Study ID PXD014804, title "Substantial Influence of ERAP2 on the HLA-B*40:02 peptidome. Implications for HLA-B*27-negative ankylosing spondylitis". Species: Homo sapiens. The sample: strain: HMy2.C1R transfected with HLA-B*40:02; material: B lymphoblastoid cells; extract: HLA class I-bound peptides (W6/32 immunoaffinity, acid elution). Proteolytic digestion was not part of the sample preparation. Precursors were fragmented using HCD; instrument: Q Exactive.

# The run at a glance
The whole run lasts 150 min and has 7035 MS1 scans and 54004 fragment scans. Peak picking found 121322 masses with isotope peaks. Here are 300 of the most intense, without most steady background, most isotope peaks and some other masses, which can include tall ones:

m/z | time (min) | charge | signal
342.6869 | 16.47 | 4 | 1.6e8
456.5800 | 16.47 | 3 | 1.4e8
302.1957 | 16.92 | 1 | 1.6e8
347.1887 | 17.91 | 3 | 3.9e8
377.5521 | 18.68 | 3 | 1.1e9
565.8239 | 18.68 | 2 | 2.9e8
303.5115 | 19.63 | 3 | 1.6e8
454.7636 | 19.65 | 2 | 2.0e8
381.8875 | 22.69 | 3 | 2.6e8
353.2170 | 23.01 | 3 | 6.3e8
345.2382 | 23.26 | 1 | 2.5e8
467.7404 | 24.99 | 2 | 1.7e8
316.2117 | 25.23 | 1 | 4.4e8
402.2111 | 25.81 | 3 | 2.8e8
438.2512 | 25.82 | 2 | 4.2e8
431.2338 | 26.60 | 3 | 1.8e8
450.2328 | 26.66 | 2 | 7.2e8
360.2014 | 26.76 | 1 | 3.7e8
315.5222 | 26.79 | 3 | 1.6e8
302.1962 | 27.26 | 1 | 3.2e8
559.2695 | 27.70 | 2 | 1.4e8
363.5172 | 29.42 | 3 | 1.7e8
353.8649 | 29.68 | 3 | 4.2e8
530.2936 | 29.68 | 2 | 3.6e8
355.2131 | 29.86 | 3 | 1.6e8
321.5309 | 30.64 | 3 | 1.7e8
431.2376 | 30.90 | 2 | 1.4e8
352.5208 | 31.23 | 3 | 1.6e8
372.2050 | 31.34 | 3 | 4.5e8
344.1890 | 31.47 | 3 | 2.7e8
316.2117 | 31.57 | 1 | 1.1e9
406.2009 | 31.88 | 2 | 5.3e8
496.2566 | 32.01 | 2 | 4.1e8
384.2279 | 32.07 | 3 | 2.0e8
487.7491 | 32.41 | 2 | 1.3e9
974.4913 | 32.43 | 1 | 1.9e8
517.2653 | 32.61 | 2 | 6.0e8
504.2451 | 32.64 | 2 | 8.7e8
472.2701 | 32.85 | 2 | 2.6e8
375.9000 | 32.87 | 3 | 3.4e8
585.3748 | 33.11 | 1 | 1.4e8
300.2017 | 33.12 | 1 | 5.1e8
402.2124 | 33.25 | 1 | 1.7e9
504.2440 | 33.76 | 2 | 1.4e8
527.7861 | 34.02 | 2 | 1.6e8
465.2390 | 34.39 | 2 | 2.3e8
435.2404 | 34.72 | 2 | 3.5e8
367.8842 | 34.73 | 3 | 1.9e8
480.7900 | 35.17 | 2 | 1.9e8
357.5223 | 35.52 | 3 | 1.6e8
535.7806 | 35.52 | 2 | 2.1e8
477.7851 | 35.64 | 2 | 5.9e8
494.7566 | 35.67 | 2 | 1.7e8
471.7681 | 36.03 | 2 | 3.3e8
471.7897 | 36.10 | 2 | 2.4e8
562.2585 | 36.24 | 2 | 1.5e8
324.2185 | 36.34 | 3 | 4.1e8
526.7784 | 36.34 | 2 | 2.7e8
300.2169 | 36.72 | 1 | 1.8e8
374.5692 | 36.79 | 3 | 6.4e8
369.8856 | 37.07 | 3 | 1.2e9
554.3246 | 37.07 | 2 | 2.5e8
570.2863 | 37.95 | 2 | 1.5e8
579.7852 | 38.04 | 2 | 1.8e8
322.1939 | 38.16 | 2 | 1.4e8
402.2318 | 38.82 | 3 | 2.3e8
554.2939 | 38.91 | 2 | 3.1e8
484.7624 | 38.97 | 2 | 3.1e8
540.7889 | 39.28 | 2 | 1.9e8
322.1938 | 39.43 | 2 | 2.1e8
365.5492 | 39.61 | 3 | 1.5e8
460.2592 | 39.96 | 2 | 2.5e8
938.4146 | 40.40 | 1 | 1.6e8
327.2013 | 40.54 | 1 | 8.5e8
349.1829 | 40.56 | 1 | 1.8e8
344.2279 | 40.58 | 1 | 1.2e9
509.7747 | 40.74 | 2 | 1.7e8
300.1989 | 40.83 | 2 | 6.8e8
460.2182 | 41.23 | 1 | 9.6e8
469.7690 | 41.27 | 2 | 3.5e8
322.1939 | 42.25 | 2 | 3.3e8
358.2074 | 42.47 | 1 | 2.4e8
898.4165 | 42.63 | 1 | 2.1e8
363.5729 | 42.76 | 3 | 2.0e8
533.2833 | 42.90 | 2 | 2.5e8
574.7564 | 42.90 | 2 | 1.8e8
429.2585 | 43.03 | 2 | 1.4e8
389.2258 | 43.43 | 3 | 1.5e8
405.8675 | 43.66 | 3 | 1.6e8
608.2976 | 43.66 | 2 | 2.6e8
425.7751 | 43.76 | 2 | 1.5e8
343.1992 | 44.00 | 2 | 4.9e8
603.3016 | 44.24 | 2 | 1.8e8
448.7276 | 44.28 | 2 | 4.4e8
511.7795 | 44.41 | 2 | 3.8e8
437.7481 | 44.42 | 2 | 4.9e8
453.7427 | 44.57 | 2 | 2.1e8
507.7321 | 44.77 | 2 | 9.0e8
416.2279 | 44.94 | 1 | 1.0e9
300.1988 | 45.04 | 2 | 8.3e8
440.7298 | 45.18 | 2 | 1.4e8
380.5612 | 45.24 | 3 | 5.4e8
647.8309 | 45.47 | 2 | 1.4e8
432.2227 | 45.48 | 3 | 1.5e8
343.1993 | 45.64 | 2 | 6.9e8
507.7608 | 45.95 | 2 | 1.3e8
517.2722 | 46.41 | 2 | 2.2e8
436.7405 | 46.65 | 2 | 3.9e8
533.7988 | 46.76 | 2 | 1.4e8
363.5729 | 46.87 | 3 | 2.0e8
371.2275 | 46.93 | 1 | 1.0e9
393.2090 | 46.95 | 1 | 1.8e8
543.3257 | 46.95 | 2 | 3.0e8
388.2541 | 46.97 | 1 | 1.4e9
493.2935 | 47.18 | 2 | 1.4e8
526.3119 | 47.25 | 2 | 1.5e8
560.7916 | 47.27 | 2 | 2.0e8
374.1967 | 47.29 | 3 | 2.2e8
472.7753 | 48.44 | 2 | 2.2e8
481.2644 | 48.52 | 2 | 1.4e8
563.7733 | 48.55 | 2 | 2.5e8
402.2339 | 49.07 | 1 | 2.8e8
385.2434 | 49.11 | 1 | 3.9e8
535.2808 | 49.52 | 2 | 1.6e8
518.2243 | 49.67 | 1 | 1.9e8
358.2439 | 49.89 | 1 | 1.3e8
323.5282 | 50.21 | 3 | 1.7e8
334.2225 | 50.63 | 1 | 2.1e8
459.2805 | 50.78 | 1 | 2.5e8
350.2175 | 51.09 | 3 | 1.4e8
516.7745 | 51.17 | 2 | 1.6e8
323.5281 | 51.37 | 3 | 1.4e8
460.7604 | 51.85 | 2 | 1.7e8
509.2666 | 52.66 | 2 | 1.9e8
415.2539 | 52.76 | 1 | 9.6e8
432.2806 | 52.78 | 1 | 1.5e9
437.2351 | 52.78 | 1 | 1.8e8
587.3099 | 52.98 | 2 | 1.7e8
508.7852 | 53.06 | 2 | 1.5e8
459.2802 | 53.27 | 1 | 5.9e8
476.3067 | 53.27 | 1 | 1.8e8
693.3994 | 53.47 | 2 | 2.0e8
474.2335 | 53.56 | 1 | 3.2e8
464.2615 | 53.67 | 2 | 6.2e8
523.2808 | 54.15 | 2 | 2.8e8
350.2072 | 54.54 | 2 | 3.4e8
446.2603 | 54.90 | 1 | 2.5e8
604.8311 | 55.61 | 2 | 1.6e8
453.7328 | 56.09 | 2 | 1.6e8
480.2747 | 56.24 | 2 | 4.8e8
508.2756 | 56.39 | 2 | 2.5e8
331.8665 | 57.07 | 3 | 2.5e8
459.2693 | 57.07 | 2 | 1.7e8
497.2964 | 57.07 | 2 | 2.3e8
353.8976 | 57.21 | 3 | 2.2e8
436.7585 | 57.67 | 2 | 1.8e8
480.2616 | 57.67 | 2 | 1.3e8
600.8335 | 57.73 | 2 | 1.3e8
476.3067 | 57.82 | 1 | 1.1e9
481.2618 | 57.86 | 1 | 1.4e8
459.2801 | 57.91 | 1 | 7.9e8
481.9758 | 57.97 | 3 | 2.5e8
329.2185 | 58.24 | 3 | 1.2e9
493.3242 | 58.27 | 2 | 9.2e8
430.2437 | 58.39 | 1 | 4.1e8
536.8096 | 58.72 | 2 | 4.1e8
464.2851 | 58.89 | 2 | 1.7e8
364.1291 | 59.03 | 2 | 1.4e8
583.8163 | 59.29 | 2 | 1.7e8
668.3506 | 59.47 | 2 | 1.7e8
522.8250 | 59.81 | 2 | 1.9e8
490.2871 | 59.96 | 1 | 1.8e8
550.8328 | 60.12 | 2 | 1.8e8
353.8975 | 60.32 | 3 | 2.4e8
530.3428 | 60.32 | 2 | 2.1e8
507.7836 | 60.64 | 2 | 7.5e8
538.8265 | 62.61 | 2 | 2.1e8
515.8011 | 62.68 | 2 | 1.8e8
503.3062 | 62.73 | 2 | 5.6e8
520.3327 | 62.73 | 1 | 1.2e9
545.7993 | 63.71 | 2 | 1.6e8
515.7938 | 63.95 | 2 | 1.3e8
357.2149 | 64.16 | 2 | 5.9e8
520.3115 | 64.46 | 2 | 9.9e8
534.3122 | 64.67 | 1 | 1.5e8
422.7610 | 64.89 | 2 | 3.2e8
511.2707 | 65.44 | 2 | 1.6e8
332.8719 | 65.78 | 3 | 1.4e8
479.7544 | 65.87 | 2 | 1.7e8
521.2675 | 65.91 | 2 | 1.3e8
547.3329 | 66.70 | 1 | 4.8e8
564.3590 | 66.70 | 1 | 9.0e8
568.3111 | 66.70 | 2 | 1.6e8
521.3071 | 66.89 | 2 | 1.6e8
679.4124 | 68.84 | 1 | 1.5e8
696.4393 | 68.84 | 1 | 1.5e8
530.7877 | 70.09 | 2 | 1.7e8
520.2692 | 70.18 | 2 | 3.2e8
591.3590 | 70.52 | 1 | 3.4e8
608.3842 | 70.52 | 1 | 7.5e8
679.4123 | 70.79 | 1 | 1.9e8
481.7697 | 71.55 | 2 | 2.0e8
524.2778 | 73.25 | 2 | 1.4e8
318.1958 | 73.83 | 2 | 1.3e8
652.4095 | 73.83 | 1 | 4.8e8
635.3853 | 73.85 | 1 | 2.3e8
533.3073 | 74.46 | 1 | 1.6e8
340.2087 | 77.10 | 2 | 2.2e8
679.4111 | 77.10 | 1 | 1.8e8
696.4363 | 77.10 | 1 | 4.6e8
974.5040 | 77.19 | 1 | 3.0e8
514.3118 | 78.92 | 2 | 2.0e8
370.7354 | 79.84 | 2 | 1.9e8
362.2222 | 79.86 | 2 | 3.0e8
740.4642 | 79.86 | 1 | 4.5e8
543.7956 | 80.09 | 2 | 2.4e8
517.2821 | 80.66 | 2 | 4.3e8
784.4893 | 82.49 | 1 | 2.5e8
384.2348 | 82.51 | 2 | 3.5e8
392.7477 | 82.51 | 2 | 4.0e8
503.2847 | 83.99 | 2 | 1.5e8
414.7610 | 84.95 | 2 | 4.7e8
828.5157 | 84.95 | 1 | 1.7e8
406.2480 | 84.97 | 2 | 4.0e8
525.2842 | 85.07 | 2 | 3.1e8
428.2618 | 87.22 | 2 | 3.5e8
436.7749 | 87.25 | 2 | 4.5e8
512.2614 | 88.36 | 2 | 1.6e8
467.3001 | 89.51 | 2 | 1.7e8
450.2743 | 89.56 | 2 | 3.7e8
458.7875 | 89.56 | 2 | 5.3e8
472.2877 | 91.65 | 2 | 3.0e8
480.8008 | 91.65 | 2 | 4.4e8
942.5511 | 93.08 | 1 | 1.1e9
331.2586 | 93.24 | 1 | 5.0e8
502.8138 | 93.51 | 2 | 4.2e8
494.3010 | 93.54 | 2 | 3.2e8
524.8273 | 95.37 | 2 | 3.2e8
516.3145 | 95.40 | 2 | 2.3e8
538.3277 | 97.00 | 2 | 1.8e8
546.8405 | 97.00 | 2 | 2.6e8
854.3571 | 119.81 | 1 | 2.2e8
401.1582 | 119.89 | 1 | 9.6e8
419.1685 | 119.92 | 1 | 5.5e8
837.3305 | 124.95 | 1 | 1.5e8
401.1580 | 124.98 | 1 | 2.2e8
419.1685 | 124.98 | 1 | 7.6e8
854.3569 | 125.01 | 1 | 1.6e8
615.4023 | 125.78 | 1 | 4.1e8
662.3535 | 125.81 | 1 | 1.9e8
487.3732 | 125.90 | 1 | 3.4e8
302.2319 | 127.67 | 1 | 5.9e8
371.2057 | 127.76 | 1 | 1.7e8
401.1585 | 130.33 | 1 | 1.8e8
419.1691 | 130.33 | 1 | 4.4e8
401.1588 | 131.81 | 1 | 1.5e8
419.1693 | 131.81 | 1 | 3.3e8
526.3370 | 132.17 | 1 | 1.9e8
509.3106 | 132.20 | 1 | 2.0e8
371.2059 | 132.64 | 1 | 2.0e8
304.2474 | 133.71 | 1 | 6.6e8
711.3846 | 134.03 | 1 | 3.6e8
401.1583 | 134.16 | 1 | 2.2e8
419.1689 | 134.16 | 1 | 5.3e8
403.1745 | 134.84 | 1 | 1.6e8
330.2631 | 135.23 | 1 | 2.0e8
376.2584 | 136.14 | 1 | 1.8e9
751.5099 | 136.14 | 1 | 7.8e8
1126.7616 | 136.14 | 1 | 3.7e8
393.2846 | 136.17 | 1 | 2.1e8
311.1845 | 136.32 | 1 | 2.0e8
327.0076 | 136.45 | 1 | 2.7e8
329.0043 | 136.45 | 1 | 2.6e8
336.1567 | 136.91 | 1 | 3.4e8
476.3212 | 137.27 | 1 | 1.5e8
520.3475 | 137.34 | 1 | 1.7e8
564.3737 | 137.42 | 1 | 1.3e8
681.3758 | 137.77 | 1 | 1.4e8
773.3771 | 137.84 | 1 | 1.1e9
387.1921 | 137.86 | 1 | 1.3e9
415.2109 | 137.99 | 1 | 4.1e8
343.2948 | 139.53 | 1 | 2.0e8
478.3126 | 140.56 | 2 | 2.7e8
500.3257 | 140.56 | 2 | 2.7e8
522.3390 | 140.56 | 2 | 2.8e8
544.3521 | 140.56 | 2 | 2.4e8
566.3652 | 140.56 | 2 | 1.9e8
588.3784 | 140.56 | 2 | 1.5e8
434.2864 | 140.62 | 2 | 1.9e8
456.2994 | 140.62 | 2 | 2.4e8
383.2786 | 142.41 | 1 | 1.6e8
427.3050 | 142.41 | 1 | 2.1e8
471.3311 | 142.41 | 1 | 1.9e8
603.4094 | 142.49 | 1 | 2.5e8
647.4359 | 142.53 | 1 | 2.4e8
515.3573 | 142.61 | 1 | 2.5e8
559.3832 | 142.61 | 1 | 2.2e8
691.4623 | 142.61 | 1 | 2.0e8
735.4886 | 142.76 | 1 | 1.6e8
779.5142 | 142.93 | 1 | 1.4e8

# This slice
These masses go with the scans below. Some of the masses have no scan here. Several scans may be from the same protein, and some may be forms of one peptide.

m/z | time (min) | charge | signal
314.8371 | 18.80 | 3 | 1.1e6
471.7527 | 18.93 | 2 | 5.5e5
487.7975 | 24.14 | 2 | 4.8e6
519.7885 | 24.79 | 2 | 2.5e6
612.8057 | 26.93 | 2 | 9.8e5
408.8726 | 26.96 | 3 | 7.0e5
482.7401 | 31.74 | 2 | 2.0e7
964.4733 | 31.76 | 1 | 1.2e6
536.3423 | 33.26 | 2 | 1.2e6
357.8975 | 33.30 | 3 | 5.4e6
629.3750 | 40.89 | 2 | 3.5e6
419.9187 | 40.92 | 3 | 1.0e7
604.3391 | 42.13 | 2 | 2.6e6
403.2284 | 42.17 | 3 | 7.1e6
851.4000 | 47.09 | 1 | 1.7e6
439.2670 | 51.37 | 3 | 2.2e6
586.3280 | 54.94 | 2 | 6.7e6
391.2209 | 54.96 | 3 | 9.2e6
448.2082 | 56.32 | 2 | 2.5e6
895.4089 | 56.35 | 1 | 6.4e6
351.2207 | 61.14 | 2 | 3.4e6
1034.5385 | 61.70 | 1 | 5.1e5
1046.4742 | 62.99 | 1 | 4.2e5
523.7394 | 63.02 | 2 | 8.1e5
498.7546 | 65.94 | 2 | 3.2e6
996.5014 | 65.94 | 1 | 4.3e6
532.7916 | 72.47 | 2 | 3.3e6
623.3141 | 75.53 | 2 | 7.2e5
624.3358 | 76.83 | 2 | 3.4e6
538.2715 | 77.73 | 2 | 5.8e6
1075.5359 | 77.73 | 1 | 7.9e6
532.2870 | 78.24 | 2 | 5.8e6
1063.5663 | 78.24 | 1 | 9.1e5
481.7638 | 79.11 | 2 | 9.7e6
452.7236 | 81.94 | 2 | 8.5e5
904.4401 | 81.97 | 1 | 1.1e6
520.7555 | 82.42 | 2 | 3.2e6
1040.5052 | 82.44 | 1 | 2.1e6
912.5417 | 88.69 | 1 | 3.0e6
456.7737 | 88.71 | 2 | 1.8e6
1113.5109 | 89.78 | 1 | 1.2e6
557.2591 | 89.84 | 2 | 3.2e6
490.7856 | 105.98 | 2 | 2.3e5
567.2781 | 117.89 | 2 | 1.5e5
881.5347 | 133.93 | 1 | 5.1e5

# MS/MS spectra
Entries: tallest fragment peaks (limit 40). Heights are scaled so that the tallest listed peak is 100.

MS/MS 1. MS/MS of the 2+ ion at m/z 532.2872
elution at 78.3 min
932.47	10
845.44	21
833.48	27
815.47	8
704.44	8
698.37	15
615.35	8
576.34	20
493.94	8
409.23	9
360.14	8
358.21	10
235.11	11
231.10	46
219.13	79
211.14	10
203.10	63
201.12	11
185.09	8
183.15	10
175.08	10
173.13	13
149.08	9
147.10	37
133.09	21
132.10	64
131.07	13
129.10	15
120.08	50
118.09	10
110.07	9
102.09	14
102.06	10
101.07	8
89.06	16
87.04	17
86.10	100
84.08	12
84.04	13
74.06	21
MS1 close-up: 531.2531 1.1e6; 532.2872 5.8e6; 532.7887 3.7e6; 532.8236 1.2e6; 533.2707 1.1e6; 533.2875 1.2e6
Annotation: y1 +L (132.10), y2 +S (219.13), y5 +PIF (576.34), y6 +K (704.44), y7 +E (833.48), b2 +TE (231.10), b3 +E (360.14), b6 +KPI (698.37), b7 +F (845.44), b8 +S (932.47), y2-H2O (201.12), y7-H2O (815.47), a1 (74.06), a2 (203.10), PI-CO internal (183.15), PI internal (211.14), FS internal (235.11), PIF internal (358.21), immonium E-H2O (84.04), immonium K-NH3 (84.08), immonium L/I (86.10), immonium E (102.06), immonium F (120.08)
Interpretation: TEEKPIFSL
Confidence: 99%
Alternative assignments: none in contention
From: ATP synthase F(1) complex subunit gamma, mitochondrial (ATP5F1C, P36542)

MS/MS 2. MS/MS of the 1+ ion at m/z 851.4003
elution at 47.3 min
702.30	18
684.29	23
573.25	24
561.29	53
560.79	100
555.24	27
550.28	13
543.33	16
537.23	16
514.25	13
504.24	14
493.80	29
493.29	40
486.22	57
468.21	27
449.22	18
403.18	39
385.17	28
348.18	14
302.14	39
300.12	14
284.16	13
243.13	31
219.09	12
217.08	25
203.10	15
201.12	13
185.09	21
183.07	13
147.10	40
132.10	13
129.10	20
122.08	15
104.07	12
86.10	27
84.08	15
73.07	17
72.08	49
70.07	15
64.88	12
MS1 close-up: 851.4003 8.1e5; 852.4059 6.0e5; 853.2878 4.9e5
Annotation: y1 +L (132.10), y3 +SE (348.18), y4 +T (449.22), y5 +T (550.28), b3 +SDV (302.14), b4 +T (403.18), b5 +T (504.24), y2-H2O (243.13), b4-H2O (385.17), b5-H2O (486.22), b6-H2O (573.25), b7-H2O (702.30), immonium V (72.08), immonium L/I (86.10)
Interpretation: SDVTTSEL
Confidence: 99%
Alternative assignments: none in contention
From: Histone-binding protein RBBP7 (RBBP7, Q16576)

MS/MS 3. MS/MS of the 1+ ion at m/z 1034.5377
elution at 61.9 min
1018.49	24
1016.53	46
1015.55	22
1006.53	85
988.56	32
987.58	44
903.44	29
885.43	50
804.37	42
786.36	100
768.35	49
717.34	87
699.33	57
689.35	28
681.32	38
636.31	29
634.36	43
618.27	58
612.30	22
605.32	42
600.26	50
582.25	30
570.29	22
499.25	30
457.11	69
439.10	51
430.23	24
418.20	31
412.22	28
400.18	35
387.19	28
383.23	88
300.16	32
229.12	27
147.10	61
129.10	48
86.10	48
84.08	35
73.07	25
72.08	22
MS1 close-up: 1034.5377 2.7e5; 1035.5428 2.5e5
Annotation: b2 +VE (229.12), b3 +A (300.16), b4 +S (387.19), b7 +SSG (618.27), b8 +V (717.34), b9 +S (804.37), b10 +V (903.44), b7-H2O (600.26), b8-H2O (699.33), b9-H2O (786.36), b10-H2O (885.43), a8 (689.35), precursor-H2O (1016.53), immonium V (72.08), immonium L/I (86.10)
Interpretation: VEASSSGVSVL
Confidence: 99%
Alternative assignments: none in contention
From: Proliferation-associated protein 2G4 (PA2G4, Q9UQ80)

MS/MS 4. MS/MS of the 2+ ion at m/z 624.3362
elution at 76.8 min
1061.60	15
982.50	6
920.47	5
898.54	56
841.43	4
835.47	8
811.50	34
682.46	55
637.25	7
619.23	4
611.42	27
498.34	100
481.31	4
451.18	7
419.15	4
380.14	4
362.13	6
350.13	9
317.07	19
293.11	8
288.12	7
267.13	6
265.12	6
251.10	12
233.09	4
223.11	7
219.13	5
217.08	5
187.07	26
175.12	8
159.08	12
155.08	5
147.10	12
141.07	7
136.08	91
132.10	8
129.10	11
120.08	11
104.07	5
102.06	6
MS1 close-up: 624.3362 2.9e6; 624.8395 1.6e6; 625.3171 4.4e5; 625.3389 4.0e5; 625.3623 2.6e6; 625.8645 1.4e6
Annotation: y1 +R (175.12), y4 +PIL (498.34), y5 +I (611.42), y6 +A (682.46), y7 +E (811.50), y8 +S (898.54), y9 +Y (1061.60), b2 +GE (187.07), b3 +Y (350.13), b6 +SEA (637.25), y4-NH3 (481.31), b4-H2O (419.15), b6-H2O (619.23), a2 (159.08), SE internal (217.08), YS-CO internal (223.11), YS-H2O internal (233.09), YS internal (251.10), EY-CO internal (265.12), SEA internal (288.12), EY internal (293.11), EYS-H2O internal (362.13), EYS internal (380.14), YSEA internal (451.18), immonium E (102.06), immonium Y (136.08)
Interpretation: GEYSEAIPILR
Confidence: 99%
Alternative assignments: none in contention
From: Peptidyl-prolyl cis-trans isomerase FKBP8 (FKBP8, Q14318)

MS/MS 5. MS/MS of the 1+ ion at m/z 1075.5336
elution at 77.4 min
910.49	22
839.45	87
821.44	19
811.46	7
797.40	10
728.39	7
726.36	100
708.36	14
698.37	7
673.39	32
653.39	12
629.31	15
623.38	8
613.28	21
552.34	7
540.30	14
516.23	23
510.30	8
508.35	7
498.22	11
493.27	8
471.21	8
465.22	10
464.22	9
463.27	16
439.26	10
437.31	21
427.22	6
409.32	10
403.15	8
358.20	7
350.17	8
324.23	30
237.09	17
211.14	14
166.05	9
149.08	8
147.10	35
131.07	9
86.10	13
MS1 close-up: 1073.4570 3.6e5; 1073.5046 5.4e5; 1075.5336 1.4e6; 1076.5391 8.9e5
Annotation: y1 +M[+15.9949] (166.05), y2 +A (237.09), y3 +I (350.17), y6 +PLL (673.39), b4 (403.15), b6 +PL (613.28), b7 +L (726.36), b8 +I (839.45), b9 +A (910.49), b7-H2O (708.36), b8-H2O (821.44), a7 (698.37), a8 (811.46), PL internal (211.14), PLL internal (324.23), TDPL internal (427.22), PLLI internal (437.31), DPLL internal (439.26), PLLIA internal (508.35), immonium L/I (86.10)
Interpretation: GETDPLLIAM[+15.9949]
Confidence: 99%
Alternative assignments: none in contention
From: DNA-directed RNA polymerases I, II, and III subunit RPABC2 (POLR2F, P61218)

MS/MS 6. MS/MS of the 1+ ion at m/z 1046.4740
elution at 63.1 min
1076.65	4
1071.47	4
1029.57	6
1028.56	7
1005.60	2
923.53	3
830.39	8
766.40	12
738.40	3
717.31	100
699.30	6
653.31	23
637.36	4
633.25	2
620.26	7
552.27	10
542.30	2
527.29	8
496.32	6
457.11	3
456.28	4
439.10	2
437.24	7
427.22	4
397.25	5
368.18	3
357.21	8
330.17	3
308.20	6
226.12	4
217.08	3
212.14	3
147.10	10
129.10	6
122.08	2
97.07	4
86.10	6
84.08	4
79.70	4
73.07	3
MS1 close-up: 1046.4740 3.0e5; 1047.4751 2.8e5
Annotation: y5 (620.26), y6 +P (717.31), y7 +L (830.39), b2 +SE (217.08), b3 +L (330.17), b4 +P (427.22), b6 +PL (637.36), b7 +E (766.40), y6-CH4SO (653.31), y6-H2O (699.30), a7 (738.40), LPP internal (308.20), ELPP internal (437.24), PPLED internal (552.27), immonium L/I (86.10)
Interpretation: SELPPLEDM[+15.9949]
Confidence: 95%
Alternative assignments: none in contention
From: Peptidyl-prolyl cis-trans isomerase FKBP8 (FKBP8, Q14318)

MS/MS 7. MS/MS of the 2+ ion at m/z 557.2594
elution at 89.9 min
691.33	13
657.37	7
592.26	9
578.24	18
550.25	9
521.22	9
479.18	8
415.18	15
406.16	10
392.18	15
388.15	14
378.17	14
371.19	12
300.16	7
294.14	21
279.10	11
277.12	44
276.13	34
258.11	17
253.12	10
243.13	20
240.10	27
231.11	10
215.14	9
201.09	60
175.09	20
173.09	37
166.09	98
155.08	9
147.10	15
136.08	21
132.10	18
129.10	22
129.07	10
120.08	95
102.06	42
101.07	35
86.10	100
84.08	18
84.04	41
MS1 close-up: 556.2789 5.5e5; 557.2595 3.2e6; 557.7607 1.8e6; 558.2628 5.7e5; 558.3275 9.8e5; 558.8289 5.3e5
Annotation: y1 +F (166.09), y2 +Q (294.14), b2 +AE (201.09), b3 +V (300.16), b4 +D (415.18), b5 +Y (578.24), b6 +L (691.33), y2-H2O (276.13), y2-NH3 (277.12), a2 (173.09), a5 (550.25), LE-CO internal (215.14), EQ-H2O internal (240.10), LE internal (243.13), EQ internal (258.11), DY internal (279.10), LEQ internal (371.19), VDY internal (378.17), DYL internal (392.18), DYLE internal (521.22), immonium E-H2O (84.04), immonium L/I (86.10), immonium Q (101.07), immonium E (102.06), immonium F (120.08), immonium Y (136.08)
Interpretation: AEVDYLEQF
Confidence: 99%
Alternative assignments: none in contention
From: Transforming acidic coiled-coil-containing protein 3 (TACC3, Q9Y6A5)

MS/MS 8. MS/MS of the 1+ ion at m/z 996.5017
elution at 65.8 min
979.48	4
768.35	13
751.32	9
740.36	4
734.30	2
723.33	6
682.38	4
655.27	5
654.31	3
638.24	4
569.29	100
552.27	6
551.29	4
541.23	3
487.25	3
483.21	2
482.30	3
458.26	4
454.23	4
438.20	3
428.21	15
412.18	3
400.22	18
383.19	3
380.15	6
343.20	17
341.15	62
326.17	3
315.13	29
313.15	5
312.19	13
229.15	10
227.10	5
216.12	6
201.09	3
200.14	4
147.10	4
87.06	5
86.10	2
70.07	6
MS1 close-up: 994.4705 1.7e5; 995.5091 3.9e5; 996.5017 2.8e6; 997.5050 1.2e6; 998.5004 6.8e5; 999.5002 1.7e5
Annotation: y2 +PL (229.15), y3 +N (343.20), y5 +PE (569.29), y6 +I (682.38), b2 +AE (201.09), b3 +N (315.13), b4 +I (428.21), b6 +PE (654.31), b7 +N (768.35), y4-H2O (454.23), y5-H2O (551.29), y5-NH3 (552.27), b7-NH3 (751.32), a4 (400.22), a7 (740.36), precursor-NH3 (979.48), PE internal (227.10), PEN internal (341.15), PENP internal (438.20), immonium P (70.07), immonium L/I (86.10), immonium N (87.06)
Interpretation: AENIPENPL
Confidence: 99%
Alternative assignments: none in contention
From: Signal transducer and activator of transcription 1-alpha/beta (STAT1, P42224) (or a close relative)

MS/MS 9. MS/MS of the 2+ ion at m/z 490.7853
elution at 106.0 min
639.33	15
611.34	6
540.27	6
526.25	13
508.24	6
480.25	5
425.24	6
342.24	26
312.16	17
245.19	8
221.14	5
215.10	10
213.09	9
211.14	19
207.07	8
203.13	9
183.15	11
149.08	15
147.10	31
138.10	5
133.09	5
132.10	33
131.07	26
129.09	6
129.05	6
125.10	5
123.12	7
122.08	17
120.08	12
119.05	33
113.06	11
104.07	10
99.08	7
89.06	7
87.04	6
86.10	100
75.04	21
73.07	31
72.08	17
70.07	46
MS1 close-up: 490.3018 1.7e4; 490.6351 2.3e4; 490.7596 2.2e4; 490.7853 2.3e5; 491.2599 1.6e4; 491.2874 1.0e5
Annotation: y1 +L (132.10), y2 +L (245.19), y3 +P (342.24), b2 +VD (215.10), b3 +P (312.16), b6 +VLD (639.33), a6 (611.34), PL-CO internal (183.15), PL internal (211.14), DP internal (213.09), DPVL internal (425.24), immonium P (70.07), immonium V (72.08), immonium L/I (86.10)
Interpretation: VDPVLDPLL
Confidence: 80%
Alternative assignments: VDIPDVPLL [5%]
More than one peptide fits the precursor and some of the fragments.

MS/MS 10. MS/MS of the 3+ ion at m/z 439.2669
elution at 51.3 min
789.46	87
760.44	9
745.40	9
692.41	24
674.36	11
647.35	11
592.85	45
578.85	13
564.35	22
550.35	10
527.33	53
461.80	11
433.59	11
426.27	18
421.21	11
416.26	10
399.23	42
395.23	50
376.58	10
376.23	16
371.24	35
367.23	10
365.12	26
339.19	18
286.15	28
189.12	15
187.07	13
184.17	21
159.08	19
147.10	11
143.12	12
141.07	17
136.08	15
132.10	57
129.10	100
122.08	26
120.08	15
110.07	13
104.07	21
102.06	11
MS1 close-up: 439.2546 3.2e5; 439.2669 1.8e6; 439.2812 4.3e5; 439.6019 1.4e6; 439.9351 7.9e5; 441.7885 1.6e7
Annotation: y1 +L (132.10), y2 +G (189.12), y6 (692.41), y7 +P (789.46), y7^2 (395.23), b2 +RE (286.15), b3 +L (399.23), b4 +K (527.33), b7^2 +PAR (426.27), b10^2 +IYG (592.85), a3 (371.24), precursor-NH3^3 (433.59), immonium E (102.06), immonium Y (136.08)
Interpretation: RELKPARIYGL
Confidence: 99%
Alternative assignments: none in contention
From: ATP synthase F(1) complex subunit gamma, mitochondrial (ATP5F1C, P36542)

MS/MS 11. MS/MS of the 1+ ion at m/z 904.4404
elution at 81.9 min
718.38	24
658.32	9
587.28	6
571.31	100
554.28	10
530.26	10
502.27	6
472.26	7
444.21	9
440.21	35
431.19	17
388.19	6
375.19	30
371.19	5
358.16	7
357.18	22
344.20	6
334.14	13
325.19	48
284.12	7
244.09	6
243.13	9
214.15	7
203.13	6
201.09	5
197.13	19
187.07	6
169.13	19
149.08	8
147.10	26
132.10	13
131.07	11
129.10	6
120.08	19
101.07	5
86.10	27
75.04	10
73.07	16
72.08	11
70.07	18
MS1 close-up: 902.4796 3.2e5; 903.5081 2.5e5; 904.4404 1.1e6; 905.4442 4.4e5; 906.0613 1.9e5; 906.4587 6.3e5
Annotation: y1 +L (132.10), y3 +QD (375.19), y5 +PV (571.31), y6 +F (718.38), b2 +GE (187.07), b3 +F (334.14), b4 +P (431.19), b5 +V (530.26), b6 +Q (658.32), y3-H2O (357.18), y5-NH3 (554.28), a5 (502.27), PV-CO internal (169.13), PV internal (197.13), QD internal (244.09), PVQ internal (325.19), FPV internal (344.20), PVQD internal (440.21), FPVQ internal (472.26), immonium P (70.07), immonium V (72.08), immonium L/I (86.10), immonium Q (101.07), immonium F (120.08)
Interpretation: GEFPVQDL
Confidence: 99%
Alternative assignments: none in contention
From: MAP kinase-activating death domain protein (MADD, Q8WXG6)

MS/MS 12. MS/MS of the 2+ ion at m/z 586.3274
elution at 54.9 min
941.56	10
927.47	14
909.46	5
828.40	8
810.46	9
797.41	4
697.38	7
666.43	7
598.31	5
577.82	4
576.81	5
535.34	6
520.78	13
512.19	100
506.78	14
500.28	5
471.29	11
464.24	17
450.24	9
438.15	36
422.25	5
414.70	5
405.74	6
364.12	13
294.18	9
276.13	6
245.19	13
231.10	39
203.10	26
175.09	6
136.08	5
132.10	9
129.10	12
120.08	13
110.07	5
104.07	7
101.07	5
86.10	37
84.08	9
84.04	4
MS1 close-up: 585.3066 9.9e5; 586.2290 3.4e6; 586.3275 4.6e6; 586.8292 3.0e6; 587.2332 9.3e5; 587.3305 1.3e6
Annotation: y1 +L (132.10), y2 +I (245.19), y6 (666.43), y8 +FQ (941.56), y8^2 (471.29), b2 +TE (231.10), b7 (828.40), b7^2 (414.70), b8 +V (927.47), b8^2 (464.24), b9^2 +I (520.78), b8-H2O (909.46), a2 (203.10), precursor-NH3^2 (577.82), FQ internal (276.13), GHKV internal (422.25), immonium E-H2O (84.04), immonium K-NH3 (84.08), immonium L/I (86.10), immonium Q (101.07), immonium H (110.07), immonium F (120.08)
Interpretation: TEFQGHKVIL
Confidence: 99%
Alternative assignments: none in contention
From: Zinc finger and BTB domain-containing protein 6 (ZBTB6, Q15916)

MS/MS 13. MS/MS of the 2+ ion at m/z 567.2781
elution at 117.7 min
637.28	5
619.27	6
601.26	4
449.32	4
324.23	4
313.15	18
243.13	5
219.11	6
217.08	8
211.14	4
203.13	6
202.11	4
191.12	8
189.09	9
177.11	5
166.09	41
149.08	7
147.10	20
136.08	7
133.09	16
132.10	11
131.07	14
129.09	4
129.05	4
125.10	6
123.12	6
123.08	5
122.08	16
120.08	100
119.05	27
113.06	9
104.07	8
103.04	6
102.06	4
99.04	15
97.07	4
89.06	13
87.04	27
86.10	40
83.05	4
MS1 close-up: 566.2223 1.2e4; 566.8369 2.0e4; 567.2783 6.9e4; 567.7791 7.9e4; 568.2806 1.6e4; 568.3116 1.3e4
Annotation: y1 +F (166.09), y2 +F (313.15), b2 +SE (217.08), b6 (637.28), b6-H2O (619.27), a2 (189.09), AF-CO internal (191.12), AF internal (219.11), immonium L/I (86.10), immonium E (102.06), immonium F (120.08), immonium Y (136.08)
Interpretation: SEYGSIIAFF
Confidence: 90%
Alternative assignments: none in contention
From: Nuclear pore complex protein Nup214 (NUP214, P35658)

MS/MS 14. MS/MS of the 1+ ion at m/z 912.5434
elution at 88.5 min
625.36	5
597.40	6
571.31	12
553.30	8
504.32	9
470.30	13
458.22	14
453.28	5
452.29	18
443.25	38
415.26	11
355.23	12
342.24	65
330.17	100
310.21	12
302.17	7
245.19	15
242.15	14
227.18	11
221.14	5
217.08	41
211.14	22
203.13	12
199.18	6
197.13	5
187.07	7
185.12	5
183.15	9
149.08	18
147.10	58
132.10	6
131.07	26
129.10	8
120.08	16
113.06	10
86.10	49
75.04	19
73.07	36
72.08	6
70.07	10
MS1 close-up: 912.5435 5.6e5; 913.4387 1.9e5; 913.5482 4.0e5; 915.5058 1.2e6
Annotation: y1 +L (132.10), y2 +L (245.19), y3 +P (342.24), y4 +Q (470.30), b2 +SE (217.08), b3 +I (330.17), b4 +I (443.25), b5 +Q (571.31), y2-H2O (227.18), y4-H2O (452.29), y4-NH3 (453.28), b5-H2O (553.30), a3 (302.17), a4 (415.26), PL-CO internal (183.15), PL internal (211.14), IQ internal (242.15), IIQ internal (355.23), immonium P (70.07), immonium L/I (86.10)
Interpretation: SEIIQPLL
Confidence: 99%
Alternative assignments: none in contention
From: SR-related and CTD-associated factor 8 (SCAF8, Q9UPN6)

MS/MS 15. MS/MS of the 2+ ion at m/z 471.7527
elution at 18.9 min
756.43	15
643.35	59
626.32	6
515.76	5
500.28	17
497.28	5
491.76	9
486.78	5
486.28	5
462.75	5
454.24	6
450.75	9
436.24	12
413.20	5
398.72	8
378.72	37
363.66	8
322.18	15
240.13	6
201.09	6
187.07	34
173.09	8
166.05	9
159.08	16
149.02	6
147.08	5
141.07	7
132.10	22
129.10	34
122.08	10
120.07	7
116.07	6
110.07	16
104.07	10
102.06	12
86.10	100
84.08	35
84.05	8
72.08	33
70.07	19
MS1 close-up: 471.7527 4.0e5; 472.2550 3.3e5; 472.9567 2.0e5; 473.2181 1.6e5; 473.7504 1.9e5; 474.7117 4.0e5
Annotation: y2 +GA (147.08), y6 (643.35), y6^2 (322.18), y7 +L (756.43), y7^2 (378.72), b2 +GE (187.07), b7^2 (398.72), y6-NH3 (626.32), a2 (159.08), precursor-H2O^2 (462.75), PRKD internal (497.28), immonium P (70.07), immonium E-H2O (84.05), immonium K-NH3 (84.08), immonium L/I (86.10), immonium E (102.06)
Interpretation: GELPRKDGA
Confidence: 90%
Alternative assignments: none in contention
From: Rho GTPase-activating protein 45 (ARHGAP45, Q92619)

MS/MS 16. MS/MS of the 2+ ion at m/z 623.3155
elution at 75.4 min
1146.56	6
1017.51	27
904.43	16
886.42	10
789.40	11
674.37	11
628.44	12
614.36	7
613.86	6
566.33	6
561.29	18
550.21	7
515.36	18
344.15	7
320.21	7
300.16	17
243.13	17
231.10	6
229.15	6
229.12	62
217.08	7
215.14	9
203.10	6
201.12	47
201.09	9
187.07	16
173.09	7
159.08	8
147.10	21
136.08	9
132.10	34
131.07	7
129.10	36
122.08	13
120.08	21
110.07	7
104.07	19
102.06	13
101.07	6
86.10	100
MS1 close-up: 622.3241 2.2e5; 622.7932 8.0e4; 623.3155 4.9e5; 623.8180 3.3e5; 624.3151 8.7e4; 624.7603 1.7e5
Annotation: y1 +L (132.10), y5 (561.29), y6 +L (674.37), y7 +D (789.40), y8 +D (904.43), y9 +L (1017.51), y10 +E (1146.56), b2 +VE (229.12), y2-H2O (243.13), y8-H2O (886.42), a2 (201.12), LDD internal (344.15), immonium L/I (86.10), immonium E (102.06)
Interpretation: VELDDLGKDEL
Confidence: 99%
Alternative assignments: none in contention
From: Protein disulfide-isomerase A6 (PDIA6, Q15084)

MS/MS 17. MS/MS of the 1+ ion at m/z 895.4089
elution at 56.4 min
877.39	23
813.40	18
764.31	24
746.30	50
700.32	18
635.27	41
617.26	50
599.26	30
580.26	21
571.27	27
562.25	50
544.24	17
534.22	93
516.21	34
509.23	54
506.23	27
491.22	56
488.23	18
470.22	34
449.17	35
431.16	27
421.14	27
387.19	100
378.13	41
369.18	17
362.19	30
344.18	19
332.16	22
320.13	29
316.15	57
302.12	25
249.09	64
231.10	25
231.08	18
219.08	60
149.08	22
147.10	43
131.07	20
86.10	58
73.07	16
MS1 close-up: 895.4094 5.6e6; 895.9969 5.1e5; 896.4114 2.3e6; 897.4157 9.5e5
Annotation: y4 (509.23), y5 +A (580.26), b3 +SDI (316.15), b4 +A (387.19), b5 +M[+15.9949] (534.22), b6 +T (635.27), b7 +E (764.31), y3-H2O (344.18), y4-H2O (491.22), y5-H2O (562.25), b4-H2O (369.18), b5-CH4SO (470.22), b5-H2O (516.21), b6-CH4SO (571.27), b6-H2O (617.26), b7-CH4SO (700.32), b7-H2O (746.30), a5 (506.23), precursor-H2O (877.39), AM[+15.9949] internal (219.08), M[+15.9949]T-H2O internal (231.08), TE internal (231.10), M[+15.9949]T internal (249.09), AM[+15.9949]T-H2O internal (302.12), AM[+15.9949]T internal (320.13), IAM[+15.9949] internal (332.16), M[+15.9949]TE internal (378.13), AM[+15.9949]TE internal (449.17), immonium L/I (86.10)
Interpretation: SDIAM[+15.9949]TEL
Confidence: 99%
Alternative assignments: none in contention
From: 14-3-3 protein epsilon (YWHAE, P62258)

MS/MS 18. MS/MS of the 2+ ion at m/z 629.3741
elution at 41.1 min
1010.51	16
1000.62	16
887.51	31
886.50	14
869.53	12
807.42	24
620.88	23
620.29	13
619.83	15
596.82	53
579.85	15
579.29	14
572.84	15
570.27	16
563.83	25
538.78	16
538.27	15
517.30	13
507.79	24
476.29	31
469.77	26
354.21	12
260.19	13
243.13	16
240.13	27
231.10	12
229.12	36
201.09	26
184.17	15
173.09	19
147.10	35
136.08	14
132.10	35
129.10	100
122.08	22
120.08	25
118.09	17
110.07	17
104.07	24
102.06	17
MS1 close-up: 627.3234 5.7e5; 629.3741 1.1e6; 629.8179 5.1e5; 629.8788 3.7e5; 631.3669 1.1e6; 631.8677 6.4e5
Annotation: y1 +L (132.10), y4 +KQE (517.30), y8 (1000.62), b9^2 (563.83), y2-H2O (243.13), b2-H2O (240.13), immonium E (102.06)
Interpretation: KELEKIKQEL
Confidence: 90%
Alternative assignments: none in contention
From: Protein PRRC2B (PRRC2B, Q5JSZ5)

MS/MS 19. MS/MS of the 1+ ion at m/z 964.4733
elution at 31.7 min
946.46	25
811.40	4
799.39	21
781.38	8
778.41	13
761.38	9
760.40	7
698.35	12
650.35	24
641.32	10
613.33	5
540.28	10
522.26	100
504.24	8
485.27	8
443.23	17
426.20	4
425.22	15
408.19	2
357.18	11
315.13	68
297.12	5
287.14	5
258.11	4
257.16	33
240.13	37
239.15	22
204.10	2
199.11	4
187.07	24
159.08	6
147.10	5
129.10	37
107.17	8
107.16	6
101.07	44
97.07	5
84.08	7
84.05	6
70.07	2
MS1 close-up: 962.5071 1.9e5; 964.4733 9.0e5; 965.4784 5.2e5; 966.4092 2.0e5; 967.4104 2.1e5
Annotation: y5 (522.26), y6 +K (650.35), y7 +Q (778.41), b2 +GE (187.07), b3 +Q (315.13), b4 +K (443.23), b5 +P (540.28), b6 +T (641.32), b7 +G (698.35), b8 +T (799.39), y5-H2O (504.24), y7-H2O (760.40), y7-NH3 (761.38), b4-H2O (425.22), b4-NH3 (426.20), b8-H2O (781.38), a2 (159.08), a3 (287.14), a6 (613.33), precursor-H2O (946.46), PT internal (199.11), QK internal (257.16), EQ internal (258.11), PTGT internal (357.18), immonium P (70.07), immonium E-H2O (84.05), immonium K-NH3 (84.08), immonium Q (101.07)
Interpretation: GEQKPTGTF
Confidence: 99%
Alternative assignments: none in contention
From: Nuclear pore complex protein Nup214 (NUP214, P35658)

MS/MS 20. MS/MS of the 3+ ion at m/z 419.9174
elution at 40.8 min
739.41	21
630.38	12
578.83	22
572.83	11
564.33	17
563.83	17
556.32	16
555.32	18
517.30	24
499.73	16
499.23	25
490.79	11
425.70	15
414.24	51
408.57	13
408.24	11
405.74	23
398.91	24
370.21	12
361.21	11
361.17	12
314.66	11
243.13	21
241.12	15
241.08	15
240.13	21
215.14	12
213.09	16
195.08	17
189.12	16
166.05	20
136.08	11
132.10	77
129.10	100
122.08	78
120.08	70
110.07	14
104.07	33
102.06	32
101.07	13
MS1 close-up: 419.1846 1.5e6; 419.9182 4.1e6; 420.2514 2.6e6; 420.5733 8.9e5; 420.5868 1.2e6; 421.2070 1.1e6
The same neutral mass as scan 18, in a different charge state and at about the same time. Shared peaks include that scan's b9^2, y1 and y4.
Annotation: y1 +L (132.10), y4 +KQE (517.30), y5 +I (630.38), b9^2 (563.83), y2-H2O (243.13), y9-H2O^2 (556.32), b2-H2O (240.13), b2-NH3 (241.12), b8-NH3^2 (490.79), b9-NH3^2 (555.32), precursor-NH3^3 (414.24), immonium Q (101.07), immonium E (102.06)
Interpretation: KELEKIKQEL
Confidence: 90%
Alternative assignments: none in contention
From: Protein PRRC2B (PRRC2B, Q5JSZ5)

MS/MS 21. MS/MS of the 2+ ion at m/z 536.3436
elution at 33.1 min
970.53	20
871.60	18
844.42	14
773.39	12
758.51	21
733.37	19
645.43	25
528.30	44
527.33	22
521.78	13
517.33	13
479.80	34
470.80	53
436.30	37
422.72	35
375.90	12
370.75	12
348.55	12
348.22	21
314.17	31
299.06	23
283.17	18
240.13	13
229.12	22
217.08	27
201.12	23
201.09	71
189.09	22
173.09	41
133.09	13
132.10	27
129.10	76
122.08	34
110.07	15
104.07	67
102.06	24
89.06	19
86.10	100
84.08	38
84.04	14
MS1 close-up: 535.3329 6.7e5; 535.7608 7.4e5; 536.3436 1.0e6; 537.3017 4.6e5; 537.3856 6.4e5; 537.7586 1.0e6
Annotation: y1 +I (132.10), y4 +KEK (517.33), y5 +K (645.43), y6 +L (758.51), y7 +L (871.60), y7^2 (436.30), b2 +AE (201.09), b3 +L (314.17), b8^2 (470.80), y6-H2O^2 (370.75), a2 (173.09), immonium E-H2O (84.04), immonium K-NH3 (84.08), immonium L/I (86.10), immonium E (102.06)
Interpretation: AELLKKEKI
Confidence: 99%
Alternative assignments: none in contention
From: Transketolase (TKT, P29401)

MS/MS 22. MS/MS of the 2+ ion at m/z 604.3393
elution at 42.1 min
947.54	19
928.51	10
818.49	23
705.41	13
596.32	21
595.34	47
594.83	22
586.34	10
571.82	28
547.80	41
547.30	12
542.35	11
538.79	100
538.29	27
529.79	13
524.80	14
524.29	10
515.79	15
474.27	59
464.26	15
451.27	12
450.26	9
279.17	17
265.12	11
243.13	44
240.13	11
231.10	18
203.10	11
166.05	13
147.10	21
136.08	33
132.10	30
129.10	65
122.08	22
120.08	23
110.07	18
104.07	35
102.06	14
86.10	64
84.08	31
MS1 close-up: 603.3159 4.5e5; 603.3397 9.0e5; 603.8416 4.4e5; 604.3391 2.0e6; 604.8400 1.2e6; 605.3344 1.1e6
Annotation: y1 +L (132.10), b4 (542.35), b5 +Y (705.41), b6 +L (818.49), b7 +E (947.54), b7^2 (474.27), b8^2 +E (538.79), y2-H2O (243.13), b8-H2O^2 (529.79), precursor-H2O^2 (595.34), immonium K-NH3 (84.08), immonium L/I (86.10), immonium E (102.06), immonium Y (136.08)
Interpretation: REKKYLEEL
Confidence: 99%
Alternative assignments: none in contention
From: Coiled-coil domain-containing protein 92 (CCDC92, Q53HC0)

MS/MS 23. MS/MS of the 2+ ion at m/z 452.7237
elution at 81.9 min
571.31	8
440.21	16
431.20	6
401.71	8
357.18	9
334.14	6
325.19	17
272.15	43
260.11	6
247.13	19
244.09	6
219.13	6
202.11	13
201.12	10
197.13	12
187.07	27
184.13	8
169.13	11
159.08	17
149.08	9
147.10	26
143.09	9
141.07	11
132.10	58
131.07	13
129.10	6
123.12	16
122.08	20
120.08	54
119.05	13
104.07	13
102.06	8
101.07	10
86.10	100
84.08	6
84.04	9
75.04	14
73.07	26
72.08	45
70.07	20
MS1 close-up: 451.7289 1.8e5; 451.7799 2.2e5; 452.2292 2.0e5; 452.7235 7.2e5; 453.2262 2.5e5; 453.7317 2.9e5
Same neutral mass as scan 11, at another charge and at about the same time. Shared peaks include scan 11's b2, b3, b4, y1 and y5.
Annotation: y1 +L (132.10), y2 +D (247.13), y5 +PVQ (571.31), b2 +GE (187.07), b3 +F (334.14), b4 +P (431.20), y3-H2O (357.18), a2 (159.08), PV-CO internal (169.13), PV internal (197.13), QD internal (244.09), PVQ internal (325.19), PVQD internal (440.21), immonium P (70.07), immonium V (72.08), immonium E-H2O (84.04), immonium L/I (86.10), immonium Q (101.07), immonium E (102.06), immonium F (120.08)
Interpretation: GEFPVQDL
Confidence: 99%
Alternative assignments: none in contention
From: MAP kinase-activating death domain protein (MADD, Q8WXG6)

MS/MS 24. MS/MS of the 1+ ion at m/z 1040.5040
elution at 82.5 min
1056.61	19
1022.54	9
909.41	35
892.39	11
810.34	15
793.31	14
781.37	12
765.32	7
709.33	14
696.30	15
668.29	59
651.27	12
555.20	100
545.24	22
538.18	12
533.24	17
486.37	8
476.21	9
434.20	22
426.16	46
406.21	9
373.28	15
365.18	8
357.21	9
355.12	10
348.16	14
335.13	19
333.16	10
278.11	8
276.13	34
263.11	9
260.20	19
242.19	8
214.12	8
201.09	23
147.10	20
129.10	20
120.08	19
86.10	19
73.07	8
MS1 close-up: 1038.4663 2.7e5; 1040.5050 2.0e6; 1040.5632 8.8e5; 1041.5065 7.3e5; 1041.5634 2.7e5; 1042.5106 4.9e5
Annotation: b2 +AE (201.09), b3 +F (348.16), b4 +Q (476.21), b5 +G (533.24), b6 +Y (696.30), b7 +N (810.34), b8 +V (909.41), b7-NH3 (793.31), b8-NH3 (892.39), FQG internal (333.16), GYN internal (335.13), GYNV internal (434.20), immonium L/I (86.10), immonium F (120.08)
Interpretation: AEFQGYNVL
Confidence: 99%
Alternative assignments: none in contention
From: Germinal-center associated nuclear protein (MCM3AP, O60318)

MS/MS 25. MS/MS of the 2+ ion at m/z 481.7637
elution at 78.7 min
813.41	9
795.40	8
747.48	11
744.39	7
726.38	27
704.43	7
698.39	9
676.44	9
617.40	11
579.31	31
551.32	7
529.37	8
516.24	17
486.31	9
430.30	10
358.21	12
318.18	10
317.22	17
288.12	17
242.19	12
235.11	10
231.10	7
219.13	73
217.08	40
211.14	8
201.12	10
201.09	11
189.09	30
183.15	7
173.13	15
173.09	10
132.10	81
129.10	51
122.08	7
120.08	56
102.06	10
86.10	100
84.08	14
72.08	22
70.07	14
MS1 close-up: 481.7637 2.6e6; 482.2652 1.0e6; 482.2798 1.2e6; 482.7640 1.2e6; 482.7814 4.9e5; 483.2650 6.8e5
Against scan 1, the neutral mass is about 101.05 Da lighter. The peaks in common include that scan's y1, y2 and y6. Shifted by that mass: that scan's b7 to 744.39 (b6 here).
Annotation: y1 +L (132.10), y2 +S (219.13), y6 (704.43), b6 (744.39), y2-H2O (201.12), b5-H2O (579.31), b6-H2O (726.38), b7-H2O (813.41), a1 (102.06), a2 (231.10), PI-CO internal (183.15), PI internal (211.14), FS internal (235.11), PIF internal (358.21), KPIF internal (486.31), immonium P (70.07), immonium K-NH3 (84.08), immonium L/I (86.10), immonium F (120.08)
Interpretation: EEKPIFSL
Confidence: 90%
Alternative assignments: none in contention
From: ATP synthase F(1) complex subunit gamma, mitochondrial (ATP5F1C, P36542)

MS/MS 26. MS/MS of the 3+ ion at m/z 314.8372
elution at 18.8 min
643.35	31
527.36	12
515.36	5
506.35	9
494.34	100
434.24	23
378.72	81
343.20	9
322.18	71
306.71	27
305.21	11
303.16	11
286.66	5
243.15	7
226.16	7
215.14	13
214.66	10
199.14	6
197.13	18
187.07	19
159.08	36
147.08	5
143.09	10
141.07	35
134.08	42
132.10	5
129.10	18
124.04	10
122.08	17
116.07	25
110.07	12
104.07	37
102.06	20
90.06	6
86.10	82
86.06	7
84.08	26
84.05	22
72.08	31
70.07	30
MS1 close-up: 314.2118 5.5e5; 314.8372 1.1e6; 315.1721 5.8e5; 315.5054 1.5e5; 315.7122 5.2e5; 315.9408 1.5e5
The same neutral mass as scan 15, in a different charge state and at about the same time. Recurring here: scan 15's b2, y2, y6, y6^2 and y7^2.
Annotation: y1 +A (90.06), y2 +G (147.08), y6 (643.35), y6^2 (322.18), y7^2 +L (378.72), b2 +GE (187.07), y8-H2O^2 (434.24), a2 (159.08), immonium P (70.07), immonium E-H2O (84.05), immonium K-NH3 (84.08), immonium L/I (86.10), immonium E (102.06)
Interpretation: GELPRKDGA
Confidence: 95%
Alternative assignments: none in contention
From: Rho GTPase-activating protein 45 (ARHGAP45, Q92619)

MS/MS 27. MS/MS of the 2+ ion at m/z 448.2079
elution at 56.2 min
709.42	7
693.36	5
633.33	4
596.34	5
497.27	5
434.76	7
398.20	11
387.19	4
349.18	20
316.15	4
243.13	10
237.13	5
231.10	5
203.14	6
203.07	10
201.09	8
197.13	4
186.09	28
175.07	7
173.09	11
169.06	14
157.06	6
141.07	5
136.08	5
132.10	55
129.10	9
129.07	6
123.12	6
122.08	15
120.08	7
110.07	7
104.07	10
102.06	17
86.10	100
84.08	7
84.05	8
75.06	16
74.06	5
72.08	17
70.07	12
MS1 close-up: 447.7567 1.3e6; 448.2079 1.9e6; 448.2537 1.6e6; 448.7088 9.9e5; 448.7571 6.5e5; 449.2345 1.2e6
Annotation: y1 +L (132.10), y6 (693.36), b2 +SD (203.07), b3 +I (316.15), b4 +A (387.19), y2-H2O (243.13), a2 (175.07), immonium T (74.06), immonium E-H2O (84.05), immonium L/I (86.10), immonium E (102.06)
Interpretation: SDIAM[+15.9949]TEL
Confidence: 95%
Alternative assignments: none in contention
From: 14-3-3 protein epsilon (YWHAE, P62258)

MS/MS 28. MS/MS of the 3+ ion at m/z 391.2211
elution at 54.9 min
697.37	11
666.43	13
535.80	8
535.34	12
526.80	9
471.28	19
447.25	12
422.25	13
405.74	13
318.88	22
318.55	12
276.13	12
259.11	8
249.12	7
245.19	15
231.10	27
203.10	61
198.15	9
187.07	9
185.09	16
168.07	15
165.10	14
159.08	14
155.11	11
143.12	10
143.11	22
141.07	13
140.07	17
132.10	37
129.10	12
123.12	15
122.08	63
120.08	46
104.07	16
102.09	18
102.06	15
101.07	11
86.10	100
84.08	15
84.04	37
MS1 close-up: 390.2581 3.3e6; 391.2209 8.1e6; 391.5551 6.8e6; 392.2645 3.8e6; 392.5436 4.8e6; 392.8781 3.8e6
Same neutral mass as scan 12, at another charge and at about the same time. Shared peaks include that scan's b2, y1, y2, y6 and y8^2.
Annotation: y1 +L (132.10), y2 +I (245.19), y6 (666.43), y8^2 +FQ (471.28), y9^2 +E (535.80), b2 +TE (231.10), y9-H2O^2 (526.80), a2 (203.10), FQ internal (276.13), GHKV internal (422.25), immonium E-H2O (84.04), immonium K-NH3 (84.08), immonium L/I (86.10), immonium Q (101.07), immonium E (102.06), immonium F (120.08)
Interpretation: TEFQGHKVIL
Confidence: 99%
Alternative assignments: none in contention
From: Zinc finger and BTB domain-containing protein 6 (ZBTB6, Q15916)

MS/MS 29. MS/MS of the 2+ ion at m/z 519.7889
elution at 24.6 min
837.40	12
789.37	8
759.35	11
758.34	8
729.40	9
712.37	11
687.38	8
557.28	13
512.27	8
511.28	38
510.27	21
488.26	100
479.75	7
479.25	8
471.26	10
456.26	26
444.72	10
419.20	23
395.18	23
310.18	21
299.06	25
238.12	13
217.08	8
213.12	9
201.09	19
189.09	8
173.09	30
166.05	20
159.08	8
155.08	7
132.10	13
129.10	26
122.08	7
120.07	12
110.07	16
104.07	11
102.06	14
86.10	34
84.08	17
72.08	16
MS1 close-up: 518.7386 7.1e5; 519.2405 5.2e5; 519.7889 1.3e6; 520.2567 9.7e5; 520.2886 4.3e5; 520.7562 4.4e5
Annotation: y2 +PP (213.12), y3 +P (310.18), b2 +SE (217.08), b6 (729.40), b6-NH3 (712.37), a2 (189.09), precursor-NH3^2 (511.28), immonium L/I (86.10), immonium E (102.06)
Interpretation: SESRLRPPP
Confidence: 45%
Alternative assignments: RESISRPPP [15%]
More than one peptide fits the precursor and some of the fragments.

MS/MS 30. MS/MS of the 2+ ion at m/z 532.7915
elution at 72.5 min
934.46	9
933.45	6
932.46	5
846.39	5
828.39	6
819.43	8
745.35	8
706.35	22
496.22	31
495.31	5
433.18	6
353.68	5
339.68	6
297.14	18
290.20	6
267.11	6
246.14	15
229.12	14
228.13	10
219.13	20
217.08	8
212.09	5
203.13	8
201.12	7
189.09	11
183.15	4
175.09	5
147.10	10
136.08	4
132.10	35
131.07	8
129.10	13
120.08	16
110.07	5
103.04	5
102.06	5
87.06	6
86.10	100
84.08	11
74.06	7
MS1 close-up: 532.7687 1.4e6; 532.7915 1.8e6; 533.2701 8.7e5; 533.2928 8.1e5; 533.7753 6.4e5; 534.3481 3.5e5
Annotation: y1 +L (132.10), y2 +N (246.14), b2 +HE (267.11), b4 +TQ (496.22), b5^2 +P (297.14), b6 +L (706.35), b6^2 (353.68), y2-H2O (228.13), y2-NH3 (229.12), immonium T (74.06), immonium L/I (86.10), immonium N (87.06), immonium E (102.06), immonium H (110.07)
Interpretation: HETQPLLNL
Confidence: 99%
Alternative assignments: none in contention
From: Polycomb group RING finger protein 1 (PCGF1, Q9BSM1)

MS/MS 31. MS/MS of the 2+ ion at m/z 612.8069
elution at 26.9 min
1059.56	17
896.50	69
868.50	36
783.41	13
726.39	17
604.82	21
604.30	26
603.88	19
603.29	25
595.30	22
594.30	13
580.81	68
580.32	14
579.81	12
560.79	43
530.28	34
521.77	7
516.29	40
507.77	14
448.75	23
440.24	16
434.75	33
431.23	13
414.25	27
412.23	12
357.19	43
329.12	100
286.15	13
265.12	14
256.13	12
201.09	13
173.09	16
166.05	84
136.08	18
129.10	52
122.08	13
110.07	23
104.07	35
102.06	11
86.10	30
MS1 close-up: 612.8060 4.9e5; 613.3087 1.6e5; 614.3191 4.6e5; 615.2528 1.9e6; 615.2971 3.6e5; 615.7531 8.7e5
Annotation: y1 +M[+15.9949] (166.05), y2 +Y (329.12), b2 +RE (286.15), b3 +K (414.25), b6 +PSQ (726.39), b7 +G (783.41), b8 +I (896.50), b8^2 (448.75), b9 +Y (1059.56), b9^2 (530.28), y2-CH4SO (265.12), b5-H2O (580.32), b8-NH3^2 (440.24), b9-NH3^2 (521.77), a8 (868.50), precursor-CH4SO^2 (580.81), precursor-NH3^2 (604.30), immonium L/I (86.10), immonium E (102.06), immonium Y (136.08)
Interpretation: REKPSQGIYM[+15.9949]
Confidence: 99%
Alternative assignments: none in contention
From: PHD finger protein 6 (PHF6, Q8IWS0)

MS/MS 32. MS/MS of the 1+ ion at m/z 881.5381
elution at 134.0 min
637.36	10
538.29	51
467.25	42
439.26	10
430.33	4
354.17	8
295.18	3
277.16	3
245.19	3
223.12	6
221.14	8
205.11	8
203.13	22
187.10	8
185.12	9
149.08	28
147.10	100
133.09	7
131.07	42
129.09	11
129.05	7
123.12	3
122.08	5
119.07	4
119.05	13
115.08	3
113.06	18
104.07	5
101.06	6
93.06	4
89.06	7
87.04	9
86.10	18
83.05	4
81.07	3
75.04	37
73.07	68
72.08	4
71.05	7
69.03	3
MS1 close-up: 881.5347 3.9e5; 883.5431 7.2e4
Annotation: y2 +LL (245.19), b3 +[-17.0265]-QEL (354.17), b4 +L (467.25), b5 +A (538.29), b6 +V (637.36), a4 (439.26), immonium V (72.08), immonium L/I (86.10)
Interpretation: [-17.0265]-QELLAVLL
Confidence: 80%
Alternative assignments: FRHPVLI [15%]
More than one peptide fits the precursor and some of the fragments.
From: Transcription factor IIIB 50 kDa subunit (BRF2, Q9HAW0), if the peptide is right

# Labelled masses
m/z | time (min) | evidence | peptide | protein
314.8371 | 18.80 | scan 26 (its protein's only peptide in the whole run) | GELPRKDGA | ARHGAP45 (rests on one peptide)
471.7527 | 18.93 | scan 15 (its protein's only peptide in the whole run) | GELPRKDGA | ARHGAP45 (rests on one peptide)
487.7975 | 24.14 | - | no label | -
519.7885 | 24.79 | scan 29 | SESRLRPPP (only a guess) | -
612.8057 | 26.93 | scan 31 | REKPSQGIYM[+15.9949] | PHF6
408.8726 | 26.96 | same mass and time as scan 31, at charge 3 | REKPSQGIYM[+15.9949] | PHF6
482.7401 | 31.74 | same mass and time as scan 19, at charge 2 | GEQKPTGTF | NUP214
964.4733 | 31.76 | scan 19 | GEQKPTGTF | NUP214
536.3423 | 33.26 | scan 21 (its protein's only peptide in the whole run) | AELLKKEKI | TKT (rests on one peptide)
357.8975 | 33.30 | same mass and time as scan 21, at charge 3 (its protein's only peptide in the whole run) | AELLKKEKI | TKT (rests on one peptide)
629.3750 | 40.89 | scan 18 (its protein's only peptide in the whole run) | KELEKIKQEL | PRRC2B (rests on one peptide)
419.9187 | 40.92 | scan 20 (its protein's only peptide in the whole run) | KELEKIKQEL | PRRC2B (rests on one peptide)
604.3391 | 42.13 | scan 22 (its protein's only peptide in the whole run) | REKKYLEEL | CCDC92 (rests on one peptide)
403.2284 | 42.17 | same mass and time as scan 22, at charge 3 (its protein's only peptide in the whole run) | REKKYLEEL | CCDC92 (rests on one peptide)
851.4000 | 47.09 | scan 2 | SDVTTSEL | RBBP7
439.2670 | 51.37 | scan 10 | RELKPARIYGL | ATP5F1C
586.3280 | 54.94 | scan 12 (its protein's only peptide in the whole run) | TEFQGHKVIL | ZBTB6 (rests on one peptide)
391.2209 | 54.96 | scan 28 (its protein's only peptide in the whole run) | TEFQGHKVIL | ZBTB6 (rests on one peptide)
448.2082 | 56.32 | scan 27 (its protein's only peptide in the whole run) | SDIAM[+15.9949]TEL | YWHAE (rests on one peptide)
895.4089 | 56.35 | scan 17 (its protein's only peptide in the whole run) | SDIAM[+15.9949]TEL | YWHAE (rests on one peptide)
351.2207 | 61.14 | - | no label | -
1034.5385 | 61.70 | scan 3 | VEASSSGVSVL | PA2G4
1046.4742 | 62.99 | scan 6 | SELPPLEDM[+15.9949] | FKBP8
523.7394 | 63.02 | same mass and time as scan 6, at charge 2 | SELPPLEDM[+15.9949] | FKBP8
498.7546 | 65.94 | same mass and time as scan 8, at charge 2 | AENIPENPL | STAT1 (or a close relative)
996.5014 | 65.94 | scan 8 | AENIPENPL | STAT1 (or a close relative)
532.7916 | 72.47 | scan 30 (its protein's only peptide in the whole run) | HETQPLLNL | PCGF1 (rests on one peptide)
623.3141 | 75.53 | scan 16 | VELDDLGKDEL | PDIA6
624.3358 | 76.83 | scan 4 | GEYSEAIPILR | FKBP8
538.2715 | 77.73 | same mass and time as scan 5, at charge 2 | GETDPLLIAM[+15.9949] | POLR2F
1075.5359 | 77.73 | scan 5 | GETDPLLIAM[+15.9949] | POLR2F
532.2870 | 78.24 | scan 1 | TEEKPIFSL | ATP5F1C
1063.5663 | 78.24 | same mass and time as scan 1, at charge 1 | TEEKPIFSL | ATP5F1C
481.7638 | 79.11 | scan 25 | EEKPIFSL | ATP5F1C
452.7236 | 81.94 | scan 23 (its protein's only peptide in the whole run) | GEFPVQDL | MADD (rests on one peptide)
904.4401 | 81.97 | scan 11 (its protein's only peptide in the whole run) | GEFPVQDL | MADD (rests on one peptide)
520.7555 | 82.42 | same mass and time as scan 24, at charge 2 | AEFQGYNVL | MCM3AP
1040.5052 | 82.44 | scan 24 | AEFQGYNVL | MCM3AP
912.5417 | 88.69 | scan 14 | SEIIQPLL | SCAF8
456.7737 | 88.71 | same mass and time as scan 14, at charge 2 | SEIIQPLL | SCAF8
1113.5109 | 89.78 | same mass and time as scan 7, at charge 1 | AEVDYLEQF | TACC3
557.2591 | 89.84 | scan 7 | AEVDYLEQF | TACC3
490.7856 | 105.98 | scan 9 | VDPVLDPLL (uncertain) | -
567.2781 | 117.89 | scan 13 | SEYGSIIAFF | NUP214
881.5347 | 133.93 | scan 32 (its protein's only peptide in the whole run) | [-17.0265]-QELLAVLL (uncertain) | BRF2, if the peptide is right (rests on one peptide)

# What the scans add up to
- Scans 1, 10 and 25: 3 peptides of ATP synthase F(1) complex subunit gamma, mitochondrial (ATP5F1C, P36542). These scans cover residues 61-71 and 198-206 of its 298 residues.
- Scans 4 and 6: 2 peptides of Peptidyl-prolyl cis-trans isomerase FKBP8 (FKBP8, Q14318). These scans cover residues 50-58 and 320-330 of its 412 residues.
- Scans 13 and 19: 2 peptides of Nuclear pore complex protein Nup214 (NUP214, P35658). These scans cover residues 114-123 and 1939-1947 of its 2090 residues.